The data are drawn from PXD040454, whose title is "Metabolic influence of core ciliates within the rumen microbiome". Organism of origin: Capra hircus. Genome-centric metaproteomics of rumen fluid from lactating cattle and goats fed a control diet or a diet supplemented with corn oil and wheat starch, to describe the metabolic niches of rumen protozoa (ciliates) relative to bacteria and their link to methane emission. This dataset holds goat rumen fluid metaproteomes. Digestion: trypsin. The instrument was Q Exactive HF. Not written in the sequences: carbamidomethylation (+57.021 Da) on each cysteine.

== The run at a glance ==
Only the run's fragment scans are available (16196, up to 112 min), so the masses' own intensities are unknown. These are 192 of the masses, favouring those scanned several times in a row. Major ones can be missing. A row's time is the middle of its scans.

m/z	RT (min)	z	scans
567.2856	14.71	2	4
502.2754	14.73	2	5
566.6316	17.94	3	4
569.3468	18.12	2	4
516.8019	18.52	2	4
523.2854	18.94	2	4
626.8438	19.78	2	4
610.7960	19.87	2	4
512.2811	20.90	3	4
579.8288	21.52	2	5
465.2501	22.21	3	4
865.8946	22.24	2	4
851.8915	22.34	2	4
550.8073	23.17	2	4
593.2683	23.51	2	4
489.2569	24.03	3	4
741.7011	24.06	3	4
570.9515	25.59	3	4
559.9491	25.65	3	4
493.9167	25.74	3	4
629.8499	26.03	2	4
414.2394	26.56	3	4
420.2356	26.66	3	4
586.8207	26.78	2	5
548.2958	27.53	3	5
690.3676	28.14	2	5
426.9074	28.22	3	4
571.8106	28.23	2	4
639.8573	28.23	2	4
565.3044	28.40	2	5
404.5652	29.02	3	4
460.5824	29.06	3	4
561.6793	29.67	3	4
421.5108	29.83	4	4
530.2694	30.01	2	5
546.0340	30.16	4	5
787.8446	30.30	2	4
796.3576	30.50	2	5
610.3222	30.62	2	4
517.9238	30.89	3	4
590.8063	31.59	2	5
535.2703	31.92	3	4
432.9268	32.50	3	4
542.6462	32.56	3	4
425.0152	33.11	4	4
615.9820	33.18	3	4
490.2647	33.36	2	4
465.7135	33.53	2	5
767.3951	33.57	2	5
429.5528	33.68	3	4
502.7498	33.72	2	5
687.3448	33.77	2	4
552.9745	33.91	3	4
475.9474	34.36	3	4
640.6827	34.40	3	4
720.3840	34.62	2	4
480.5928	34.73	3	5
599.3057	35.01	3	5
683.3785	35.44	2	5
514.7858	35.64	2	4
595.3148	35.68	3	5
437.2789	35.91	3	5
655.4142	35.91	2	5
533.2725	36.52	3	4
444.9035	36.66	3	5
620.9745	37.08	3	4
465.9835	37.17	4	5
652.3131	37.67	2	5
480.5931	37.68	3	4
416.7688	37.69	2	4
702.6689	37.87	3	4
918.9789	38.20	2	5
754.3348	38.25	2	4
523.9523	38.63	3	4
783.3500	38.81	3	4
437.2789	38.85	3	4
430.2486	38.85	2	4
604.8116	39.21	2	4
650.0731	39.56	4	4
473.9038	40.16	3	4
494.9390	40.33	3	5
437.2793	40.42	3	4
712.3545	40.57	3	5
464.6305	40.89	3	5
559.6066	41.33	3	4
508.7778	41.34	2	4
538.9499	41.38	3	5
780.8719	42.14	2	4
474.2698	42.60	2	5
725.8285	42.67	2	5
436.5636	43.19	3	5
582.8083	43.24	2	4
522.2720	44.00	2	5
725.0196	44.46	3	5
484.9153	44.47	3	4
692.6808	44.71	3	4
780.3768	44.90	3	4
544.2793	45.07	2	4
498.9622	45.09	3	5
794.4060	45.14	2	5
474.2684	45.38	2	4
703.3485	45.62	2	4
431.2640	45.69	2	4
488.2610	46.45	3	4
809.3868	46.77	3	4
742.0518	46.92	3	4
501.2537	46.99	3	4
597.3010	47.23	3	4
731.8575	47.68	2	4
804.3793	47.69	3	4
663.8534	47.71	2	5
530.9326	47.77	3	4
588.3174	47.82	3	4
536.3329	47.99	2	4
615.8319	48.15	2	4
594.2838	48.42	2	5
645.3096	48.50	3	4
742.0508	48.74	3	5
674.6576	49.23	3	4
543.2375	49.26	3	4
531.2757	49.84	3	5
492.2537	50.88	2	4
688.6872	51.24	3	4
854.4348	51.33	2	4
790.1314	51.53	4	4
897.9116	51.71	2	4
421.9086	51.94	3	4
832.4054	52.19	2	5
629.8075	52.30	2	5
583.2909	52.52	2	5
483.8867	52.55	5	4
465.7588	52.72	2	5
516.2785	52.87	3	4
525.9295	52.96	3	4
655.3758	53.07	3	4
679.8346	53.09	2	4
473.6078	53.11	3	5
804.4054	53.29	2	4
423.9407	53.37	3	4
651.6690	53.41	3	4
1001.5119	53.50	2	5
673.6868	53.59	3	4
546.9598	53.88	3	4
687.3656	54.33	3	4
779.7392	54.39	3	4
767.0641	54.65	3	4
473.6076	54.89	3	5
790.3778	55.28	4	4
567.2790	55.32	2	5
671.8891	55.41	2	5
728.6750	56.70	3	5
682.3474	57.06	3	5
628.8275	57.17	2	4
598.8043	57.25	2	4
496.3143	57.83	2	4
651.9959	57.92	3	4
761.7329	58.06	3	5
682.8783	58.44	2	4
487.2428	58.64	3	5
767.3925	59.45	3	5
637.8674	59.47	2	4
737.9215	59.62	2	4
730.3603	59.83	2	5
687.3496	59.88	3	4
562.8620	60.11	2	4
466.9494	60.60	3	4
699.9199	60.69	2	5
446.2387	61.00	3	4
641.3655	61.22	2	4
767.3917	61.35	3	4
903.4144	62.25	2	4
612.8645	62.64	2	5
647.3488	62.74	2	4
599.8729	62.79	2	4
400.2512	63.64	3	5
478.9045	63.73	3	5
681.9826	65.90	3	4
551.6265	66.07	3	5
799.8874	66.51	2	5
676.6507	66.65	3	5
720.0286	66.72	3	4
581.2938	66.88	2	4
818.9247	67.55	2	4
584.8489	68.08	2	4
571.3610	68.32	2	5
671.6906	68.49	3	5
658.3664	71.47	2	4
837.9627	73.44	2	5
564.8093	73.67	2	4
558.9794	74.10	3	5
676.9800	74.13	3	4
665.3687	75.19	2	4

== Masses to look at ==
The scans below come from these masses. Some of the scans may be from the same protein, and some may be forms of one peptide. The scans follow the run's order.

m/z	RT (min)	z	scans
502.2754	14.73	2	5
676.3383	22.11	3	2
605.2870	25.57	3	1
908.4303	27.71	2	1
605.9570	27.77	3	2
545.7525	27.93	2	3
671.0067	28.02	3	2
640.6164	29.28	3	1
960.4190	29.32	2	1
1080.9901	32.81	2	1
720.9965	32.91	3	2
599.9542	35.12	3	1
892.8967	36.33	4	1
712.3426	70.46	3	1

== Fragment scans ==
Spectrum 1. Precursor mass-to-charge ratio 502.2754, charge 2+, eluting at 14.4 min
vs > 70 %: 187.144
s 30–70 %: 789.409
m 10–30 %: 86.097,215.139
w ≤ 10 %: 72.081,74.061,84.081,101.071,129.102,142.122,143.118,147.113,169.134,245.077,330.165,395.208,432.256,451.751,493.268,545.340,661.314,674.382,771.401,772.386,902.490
Ranked matches:
1. TIDELREK 99%
From: IF rod domain-containing protein (LOC102179515, A0A452FBC7)
Identified fragments:
a_2 187.144
y_6 789.409
imm L/I 86.097
b_2 215.139
y_5 674.382
a_1 74.061
y_4 545.340
y_1-H2O 129.102
imm K-NH3 84.081
y_6^2+ 395.208
y_1 147.113
y_7^2+ 451.751
b_3 330.165
y_6-NH3 772.386
y_6-H2O 771.401
precursor-H2O^2+ 493.268
y_3 432.256
int. DE 245.077
y_7 902.490

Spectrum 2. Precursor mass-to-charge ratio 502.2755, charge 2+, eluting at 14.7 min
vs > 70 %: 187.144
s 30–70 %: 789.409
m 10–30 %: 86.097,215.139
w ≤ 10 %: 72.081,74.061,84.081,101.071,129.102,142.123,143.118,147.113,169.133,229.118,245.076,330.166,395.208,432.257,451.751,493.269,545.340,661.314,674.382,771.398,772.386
The same precursor as scan 1 and at about the same time. The peaks in common include that scan's b_3, y_1, y_3, y_4, y_5, y_6, y_6^2+ and y_7^2+.
Ranked matches:
1. TIDELREK 99%
From: IF rod domain-containing protein (LOC102179515, A0A452FBC7)
Identified fragments:
a_2 187.144
y_6 789.409
imm L/I 86.097
b_2 215.139
y_5 674.382
a_1 74.061
y_4 545.340
y_1-H2O 129.102
y_7^2+ 451.751
imm K-NH3 84.081
y_6^2+ 395.208
precursor-H2O^2+ 493.269
y_1 147.113
b_3 330.166
y_6-NH3 772.386
y_6-H2O 771.398
y_3 432.257
int. DE 245.076
int. ID 229.118

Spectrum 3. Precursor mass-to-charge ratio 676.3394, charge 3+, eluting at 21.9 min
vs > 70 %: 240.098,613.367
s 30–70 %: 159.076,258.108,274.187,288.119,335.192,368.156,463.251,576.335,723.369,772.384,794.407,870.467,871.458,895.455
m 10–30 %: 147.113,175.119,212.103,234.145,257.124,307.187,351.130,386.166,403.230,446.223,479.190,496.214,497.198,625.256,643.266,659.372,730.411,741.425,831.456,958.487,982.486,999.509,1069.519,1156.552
Ranked matches:
1. SAELNKEVSSSTAM[+15.9949]IQTSK 99%
From: IF rod domain-containing protein (LOC102179515, A0A452FBC7)
Identified fragments:
b_2 159.076
b_3 288.119
y_7 794.407
y_3 335.192
b_7 772.384
y_6 723.369
b_8 871.458
y_8 895.455
y_4 463.251
y_5 576.335
y_9 982.486
y_2 234.145
y_7-CH4SO 730.411
y_6-CH4SO 659.372
y_1 147.113
y_4-NH3 446.223
y_11 1156.552
b_9 958.487
y_10 1069.519
y_8-CH4SO 831.456

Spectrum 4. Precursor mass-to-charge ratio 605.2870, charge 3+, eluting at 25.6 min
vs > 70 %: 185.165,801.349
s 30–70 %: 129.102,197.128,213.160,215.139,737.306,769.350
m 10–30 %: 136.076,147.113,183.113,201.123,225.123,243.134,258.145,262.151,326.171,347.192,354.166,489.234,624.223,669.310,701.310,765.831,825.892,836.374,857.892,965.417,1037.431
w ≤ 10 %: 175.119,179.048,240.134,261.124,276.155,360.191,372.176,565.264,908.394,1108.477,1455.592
Ranked matches:
1. VLAEMREQYEAM[+15.9949]AEK 95%
From: IF rod domain-containing protein (LOC102179515, A0A452FBC7)
Identified fragments:
a_2 185.165
y_13^2+ 801.349
y_13-CH4SO^2+ 769.350
b_2 213.160
y_1-H2O 129.102
imm Y 136.076
y_1 147.113
y_12^2+ 765.831
y_14^2+ 857.892
y_14-CH4SO^2+ 825.892
y_11^2+ 701.310
y_11-CH4SO^2+ 669.310
y_3 347.192
y_2-H2O 258.145
y_2 276.155
y_5 565.264

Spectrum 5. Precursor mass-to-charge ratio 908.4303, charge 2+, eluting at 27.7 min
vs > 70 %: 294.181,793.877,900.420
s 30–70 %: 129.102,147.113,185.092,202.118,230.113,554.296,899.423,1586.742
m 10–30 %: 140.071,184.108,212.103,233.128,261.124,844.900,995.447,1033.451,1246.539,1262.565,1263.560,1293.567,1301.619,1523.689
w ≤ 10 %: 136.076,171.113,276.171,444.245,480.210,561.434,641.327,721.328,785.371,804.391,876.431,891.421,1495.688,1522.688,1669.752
Ranked matches:
1. QTPTSPERDYSPYFK 99%
From: IF rod domain-containing protein (LOC102179515, A0A452FBC7)
Identified fragments:
y_2 294.181
y_13^2+ 793.877
y_1-H2O 129.102
y_13 1586.742
y_1 147.113
y_4 554.296
int. SP 185.092
precursor-H2O^2+ 899.423
b_2 230.113
a_2 202.118
y_10 1301.619
b_11 13C 1263.560
b_2-H2O 212.103
int. PY 261.124
b_11 1262.565
int. PY-CO 233.128
b_9-NH3 995.447
imm Y 136.076
y_6 804.391
b_13 1522.688
b_14 1669.752
y_2-H2O 276.171
y_5 641.327
y_13-NH3^2+ 785.371

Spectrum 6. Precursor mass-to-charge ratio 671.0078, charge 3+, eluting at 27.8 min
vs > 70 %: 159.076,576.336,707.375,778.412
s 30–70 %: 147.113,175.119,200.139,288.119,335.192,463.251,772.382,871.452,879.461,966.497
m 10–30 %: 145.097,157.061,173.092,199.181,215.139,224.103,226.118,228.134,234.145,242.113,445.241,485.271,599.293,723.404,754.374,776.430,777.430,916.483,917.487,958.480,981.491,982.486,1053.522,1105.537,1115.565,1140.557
Against scan 3, the neutral mass is about 15.99 Da lighter. Recurring here: scan 3's b_7, b_8, b_9, y_1, y_2, y_3, y_4 and y_5. Shifted by that mass: scan 3's y_6 to 707.375, y_7 to 778.412, y_8 to 879.461, y_9 to 966.497, y_10 to 1053.522.
Ranked matches:
1. SAELNKEVSSSTAMIQTSK 99%
From: IF rod domain-containing protein (LOC102179515, A0A452FBC7)
Identified fragments:
y_7 778.412
b_2 159.076
y_6 707.375
y_5 576.336
b_3 288.119
y_4 463.251
b_7 772.382
y_3 335.192
y_1 147.113
b_8 871.452
y_8 879.461
int. LN-CO 200.139
y_9 966.497
int. LN 228.134
y_2 234.145
y_10 1053.522
int. TA 173.092
y_4-H2O 445.241
y_11 1140.557
b_7-H2O 754.374
int. TA-CO 145.097
b_9 958.480
int. ELNK 485.271

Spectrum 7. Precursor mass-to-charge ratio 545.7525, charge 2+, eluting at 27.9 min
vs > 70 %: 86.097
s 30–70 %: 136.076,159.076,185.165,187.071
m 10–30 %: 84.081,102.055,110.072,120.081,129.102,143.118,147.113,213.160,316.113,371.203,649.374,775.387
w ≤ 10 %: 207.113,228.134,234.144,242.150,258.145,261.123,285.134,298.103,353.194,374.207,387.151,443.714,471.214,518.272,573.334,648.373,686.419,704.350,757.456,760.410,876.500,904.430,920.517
Ranked matches:
1. DAEAWFHSK 99%
From: IF rod domain-containing protein (LOC102179515, A0A452FBC7)
Identified fragments:
a_2 159.076
b_2 187.071
y_1-H2O 129.102
imm E 102.055
imm K-NH3 84.081
imm F 120.081
imm H 110.072
y_1 147.113
b_3 316.113
y_3 371.203
y_6 775.387
y_4 518.272
y_2 234.144
y_7-H2O^2+ 443.714
y_5 704.350
y_7 904.430
y_3-H2O 353.194
int. WFH 471.214
b_4 387.151
b_3-H2O 298.103

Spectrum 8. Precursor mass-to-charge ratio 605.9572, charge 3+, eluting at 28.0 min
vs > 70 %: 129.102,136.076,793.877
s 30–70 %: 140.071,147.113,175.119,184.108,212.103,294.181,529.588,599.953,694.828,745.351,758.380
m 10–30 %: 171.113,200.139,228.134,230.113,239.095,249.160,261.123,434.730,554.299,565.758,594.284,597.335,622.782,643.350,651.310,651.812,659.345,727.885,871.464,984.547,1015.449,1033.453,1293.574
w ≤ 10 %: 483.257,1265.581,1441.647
The same neutral mass as scan 5, in a different charge state and at about the same time. Shared peaks include scan 5's b_2, y_1, y_2, y_4 and y_13^2+.
Ranked matches:
1. QTPTSPERDYSPYFK 99%
From: IF rod domain-containing protein (LOC102179515, A0A452FBC7)
Identified fragments:
y_1-H2O 129.102
y_13^2+ 793.877
imm Y 136.076
y_1 147.113
y_2 294.181
b_2-H2O 212.103
y_13^3+ 529.588
y_12^2+ 745.351
y_11^2+ 694.828
precursor-H2O^3+ 599.953
y_10^2+ 13C 651.812
y_10^2+ 651.310
b_2 230.113
y_4 554.299
b_6-H2O 594.284
b_11-H2O^2+ 622.782
int. PY 261.123

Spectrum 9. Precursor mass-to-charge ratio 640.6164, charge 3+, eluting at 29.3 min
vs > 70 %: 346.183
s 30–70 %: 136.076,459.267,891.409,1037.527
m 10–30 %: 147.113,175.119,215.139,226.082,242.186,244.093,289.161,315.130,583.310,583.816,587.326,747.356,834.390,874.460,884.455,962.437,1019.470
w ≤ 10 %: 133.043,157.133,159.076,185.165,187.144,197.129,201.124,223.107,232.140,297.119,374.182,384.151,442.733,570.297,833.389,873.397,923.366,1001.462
Ranked matches:
1. SSSASYGGGFGAGSCQLGGGR 99%
From: IF rod domain-containing protein (LOC102179515, A0A452FBC7)
Identified fragments:
y_4 346.183
y_9 891.409
imm Y 136.076
y_5 459.267
y_7 747.356
y_11 1019.470
y_6 587.326
y_1 175.119
b_3-H2O 244.093
y_8 834.390
y_3 289.161
b_4-H2O 315.130
int. SA 159.076
y_6-NH3 570.297
y_2 232.140
imm C(cam) 133.043
y_7^2+ 374.182
y_11-H2O 1001.462

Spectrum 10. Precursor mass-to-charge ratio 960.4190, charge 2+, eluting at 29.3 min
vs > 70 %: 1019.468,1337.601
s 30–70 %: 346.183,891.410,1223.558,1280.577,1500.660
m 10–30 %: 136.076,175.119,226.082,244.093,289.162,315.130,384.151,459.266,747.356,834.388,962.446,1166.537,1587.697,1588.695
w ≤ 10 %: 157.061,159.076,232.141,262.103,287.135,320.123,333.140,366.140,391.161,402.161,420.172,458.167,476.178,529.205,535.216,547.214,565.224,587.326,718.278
The same neutral mass as scan 9, at another charge and at about the same time. Recurring here: that scan's y_3, y_4, y_5, y_6, y_7, y_8, y_9 and y_11.
Ranked matches:
1. SSSASYGGGFGAGSCQLGGGR 99%
From: IF rod domain-containing protein (LOC102179515, A0A452FBC7)
Identified fragments:
y_15 1337.601
y_11 1019.468
y_9 891.410
y_4 346.183
y_14 1280.577
y_16 1500.660
y_13 1223.558
y_10 962.446
y_17 13C 1588.695
b_3-H2O 244.093
y_12 1166.537
y_5 459.266
y_17 1587.697
b_4-H2O 315.130
y_3 289.162
imm Y 136.076
y_8 834.388
y_7 747.356
y_1 175.119
b_5-H2O 402.161
b_4 333.140
y_2 232.141
b_3 262.103
y_6 587.326
int. SA 159.076
b_5 420.172
b_2-H2O 157.061
b_6-H2O 565.224

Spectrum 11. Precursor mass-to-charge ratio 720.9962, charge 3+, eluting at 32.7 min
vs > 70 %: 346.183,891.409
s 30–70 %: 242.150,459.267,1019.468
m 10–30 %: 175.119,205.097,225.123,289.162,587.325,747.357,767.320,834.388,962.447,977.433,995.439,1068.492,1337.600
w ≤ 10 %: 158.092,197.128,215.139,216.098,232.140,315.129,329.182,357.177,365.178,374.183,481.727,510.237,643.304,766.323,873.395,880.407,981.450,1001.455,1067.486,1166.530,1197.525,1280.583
Compared with scan 9, the neutral mass is about 241.14 Da heavier. Recurring here: scan 9's y_4, y_5, y_6, y_7, y_7^2+, y_8, y_9 and y_11.
Ranked matches:
1. LQSSSASYGGGFGAGSCQLGGGR 99%
From: IF rod domain-containing protein (LOC102179515, A0A452FBC7)
Identified fragments:
y_9 891.409
y_4 346.183
y_11 1019.468
b_2 242.150
y_5 459.267
y_7 747.357
y_8 834.388
y_6 587.325
y_10 962.447
y_3 289.162
y_1 175.119
b_2-NH3 225.123
b_11 995.439
y_15 1337.600
int. GF 205.097
b_11-H2O 977.433
int. QS 216.098
b_3 329.182
y_12 1166.530
y_7^2+ 374.183
y_2 232.140
b_7-H2O 643.304
y_11^2+ 510.237
y_19^2+ 873.395
y_11-H2O 1001.455
y_14 1280.583
y_10^2+ 481.727
y_1-NH3 158.092

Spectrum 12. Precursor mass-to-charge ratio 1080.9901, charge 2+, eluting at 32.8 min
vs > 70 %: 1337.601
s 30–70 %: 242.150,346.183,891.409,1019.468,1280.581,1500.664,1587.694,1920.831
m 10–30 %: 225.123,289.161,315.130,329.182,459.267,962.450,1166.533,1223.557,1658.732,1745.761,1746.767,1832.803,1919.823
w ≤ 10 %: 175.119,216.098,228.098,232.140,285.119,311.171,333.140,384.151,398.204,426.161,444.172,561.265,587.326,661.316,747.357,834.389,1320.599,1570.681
The same neutral mass as scan 11, in a different charge state and at about the same time. Shared peaks include that scan's y_7, y_8, y_9, y_10, y_11, y_12, y_14 and y_15.
Ranked matches:
1. LQSSSASYGGGFGAGSCQLGGGR 99%
From: IF rod domain-containing protein (LOC102179515, A0A452FBC7)
Identified fragments:
y_15 1337.601
y_17 1587.694
y_11 1019.468
y_4 346.183
y_16 1500.664
b_2 242.150
y_9 891.409
y_14 1280.581
y_21 13C 1920.831
y_18 1658.732
y_21 1919.823
y_19 13C 1746.767
y_12 1166.533
b_3 329.182
y_13 1223.557
b_2-NH3 225.123
y_5 459.267
y_10 962.450
y_3 289.161
y_19 1745.761
y_20 1832.803
y_7 747.357
int. SSSA 333.140
b_3-H2O 311.171
y_6 587.326
int. QS 216.098
y_8 834.389
y_1 175.119
y_17-NH3 1570.681
b_4-H2O 398.204
y_2 232.140
b_7 661.316

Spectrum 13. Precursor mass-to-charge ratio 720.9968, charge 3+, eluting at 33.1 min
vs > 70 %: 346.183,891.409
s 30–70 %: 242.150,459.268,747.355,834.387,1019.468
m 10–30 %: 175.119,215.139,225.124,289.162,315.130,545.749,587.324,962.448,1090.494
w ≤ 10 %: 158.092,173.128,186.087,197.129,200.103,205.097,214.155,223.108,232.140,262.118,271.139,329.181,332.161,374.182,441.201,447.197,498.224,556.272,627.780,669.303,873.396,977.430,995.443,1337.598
Same precursor as scan 11 and at about the same time. The peaks in common include that scan's y_6, y_7, y_7^2+, y_8, y_9, y_10, y_11 and y_15.
Ranked matches:
1. LQSSSASYGGGFGAGSCQLGGGR 99%
From: IF rod domain-containing protein (LOC102179515, A0A452FBC7)
Identified fragments:
y_9 891.409
y_4 346.183
y_11 1019.468
y_5 459.268
b_2 242.150
y_8 834.387
y_7 747.355
y_10 962.448
y_6 587.324
y_1 175.119
b_2-NH3 225.124
y_3 289.162
b_11 995.443
int. GGF 262.118
b_3 329.181
b_6-H2O 556.272
b_11-H2O 977.430
y_7^2+ 374.182
y_2 232.140
int. GF 205.097
int. GAG 186.087
y_1-NH3 158.092
y_15 1337.598
a_2 214.155
y_15^2+ 669.303

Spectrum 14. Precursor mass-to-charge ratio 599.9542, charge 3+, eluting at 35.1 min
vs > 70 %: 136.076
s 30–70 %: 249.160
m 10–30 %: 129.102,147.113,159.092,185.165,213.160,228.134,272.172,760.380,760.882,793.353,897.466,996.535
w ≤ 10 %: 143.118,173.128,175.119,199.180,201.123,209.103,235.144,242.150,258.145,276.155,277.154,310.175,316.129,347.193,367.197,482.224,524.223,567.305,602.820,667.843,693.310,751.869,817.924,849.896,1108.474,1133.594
Compared with scan 4, this peptide measures about 16.00 Da lighter. The peaks in common include that scan's b_2, y_1, y_2 and y_3. Shifted by that mass, divided by the ion's charge: that scan's y_11^2+ to 693.310, y_13^2+ to 793.353, y_14^2+ to 849.896.
Ranked matches:
1. VLAEMREQYEAMAEK 90%
From: IF rod domain-containing protein (LOC102179515, A0A452FBC7)
Identified fragments:
imm Y 136.076
a_2 185.165
y_1-H2O 129.102
y_13^2+ 793.353
y_1 147.113
b_2 213.160
y_14^2+ 849.896
y_2-H2O 258.145
y_11^2+ 693.310
y_3 347.193
y_2 276.155
Likely also present: YLWEAHVSSLKDGYK, charge 3, m/z 599.30; its peaks: b_2 277.154, y_2 310.175, y_3 367.197, y_4 482.224, y_8 897.466, y_9 996.535, y_10 1133.594

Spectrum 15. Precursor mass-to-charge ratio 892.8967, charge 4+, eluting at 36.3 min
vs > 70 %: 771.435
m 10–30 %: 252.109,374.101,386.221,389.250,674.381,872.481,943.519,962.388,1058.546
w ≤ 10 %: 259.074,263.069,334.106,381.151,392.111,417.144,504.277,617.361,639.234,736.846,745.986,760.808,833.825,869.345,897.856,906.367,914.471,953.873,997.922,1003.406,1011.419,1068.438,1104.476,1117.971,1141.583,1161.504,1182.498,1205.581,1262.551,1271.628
Ranked matches:
1. NHEEEM[+31.9898]KEFSNQMAGQVNVEM[+15.9949]DATPGIDLTR 45%
2. NHEEEMKEFSNQM[+31.9898]AGQVNVEM[+15.9949]DATPGIDLTR 40%
The peaks do not settle the modification site.
From: IF rod domain-containing protein (LOC102179515, A0A452FBC7)
Identified fragments, taking the likeliest candidate:
y_7 771.435
y_8 872.481
y_7^2+ 386.221
y_10 1058.546
y_9 943.519
y_3 389.250
b_2 252.109
int. EM[+15.9949]D-H2O 374.101
y_6 674.381
b_18^2+ 1068.438
y_4 504.277
b_14^2+ 869.345
b_17^2+ 1011.419
b_3 381.151
y_11 1205.581
int. M[+15.9949]D 263.069
y_5 617.361
b_19^2+ 1117.971
b_13^2+ 833.825
int. EM[+15.9949]D 392.111
b_20^2+ 1182.498
y_11-CH4SO 1141.583
b_15^2+ 897.856
b_5 639.234
int. M[+15.9949]DA 334.106

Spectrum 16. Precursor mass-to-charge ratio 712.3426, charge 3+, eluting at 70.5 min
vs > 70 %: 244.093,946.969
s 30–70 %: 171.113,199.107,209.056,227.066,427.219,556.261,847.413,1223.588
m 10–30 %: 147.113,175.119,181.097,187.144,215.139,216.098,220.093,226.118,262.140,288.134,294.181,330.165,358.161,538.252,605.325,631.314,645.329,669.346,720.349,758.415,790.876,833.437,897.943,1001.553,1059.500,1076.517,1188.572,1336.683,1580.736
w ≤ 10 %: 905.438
Ranked matches:
1. DQPTIDEIFQDLDTNKDK 99%
From: Protein S100 (S100A12, A0A452EDZ4)
Identified fragments:
b_2 244.093
y_10 1223.588
b_2-NH3 227.066
int. PTIDE 556.261
int. PT 199.107
int. PT-CO 171.113
y_14^2+ 847.413
int. PTID 427.219
int. QP 226.118
int. PTIDEI 669.346
y_5 605.325
b_9 1059.500
y_6 720.349
y_16^3+ 631.314
int. PT-H2O 181.097
b_5-NH3 538.252
y_7 833.437
y_13 1580.736
int. IDE 358.161
y_1 147.113
int. TI-CO 187.144
y_15^2+ 897.943
y_9 1076.517
a_2 216.098
y_13^2+ 790.876
int. TI 215.139
y_2 262.140
y_11 1336.683
int. TID 330.165

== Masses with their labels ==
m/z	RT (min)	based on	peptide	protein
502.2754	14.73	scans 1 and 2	TIDELREK	IF rod domain-containing protein (A0A452FBC7)
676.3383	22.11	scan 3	SAELNKEVSSSTAM[+15.9949]IQTSK	IF rod domain-containing protein (A0A452FBC7)
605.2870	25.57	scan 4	VLAEMREQYEAM[+15.9949]AEK	IF rod domain-containing protein (A0A452FBC7)
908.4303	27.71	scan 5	QTPTSPERDYSPYFK	IF rod domain-containing protein (A0A452FBC7)
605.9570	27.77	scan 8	QTPTSPERDYSPYFK	IF rod domain-containing protein (A0A452FBC7)
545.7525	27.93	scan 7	DAEAWFHSK	IF rod domain-containing protein (A0A452FBC7)
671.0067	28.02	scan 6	SAELNKEVSSSTAMIQTSK	IF rod domain-containing protein (A0A452FBC7)
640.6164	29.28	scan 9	SSSASYGGGFGAGSCQLGGGR	IF rod domain-containing protein (A0A452FBC7)
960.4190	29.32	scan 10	SSSASYGGGFGAGSCQLGGGR	IF rod domain-containing protein (A0A452FBC7)
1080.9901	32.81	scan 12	LQSSSASYGGGFGAGSCQLGGGR	IF rod domain-containing protein (A0A452FBC7)
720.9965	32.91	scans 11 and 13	LQSSSASYGGGFGAGSCQLGGGR	IF rod domain-containing protein (A0A452FBC7)
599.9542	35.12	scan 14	VLAEMREQYEAMAEK	IF rod domain-containing protein (A0A452FBC7)
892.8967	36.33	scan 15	NHEEEM[+31.9898]KEFSNQMAGQVNVEM[+15.9949]DATPGIDLTR (site uncertain)	IF rod domain-containing protein (A0A452FBC7)
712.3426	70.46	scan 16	DQPTIDEIFQDLDTNKDK	S100A12

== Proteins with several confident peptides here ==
- Scans 1, 2, 3, 4, 5, 6, 7, 8, 9, 10, 11, 12, 13, 14 and 15: 8 peptides of IF rod domain-containing protein (LOC102179515, A0A452FBC7). These scans cover residues 5-27, 139-161, 238-283 and 287-314 of its 456 residues.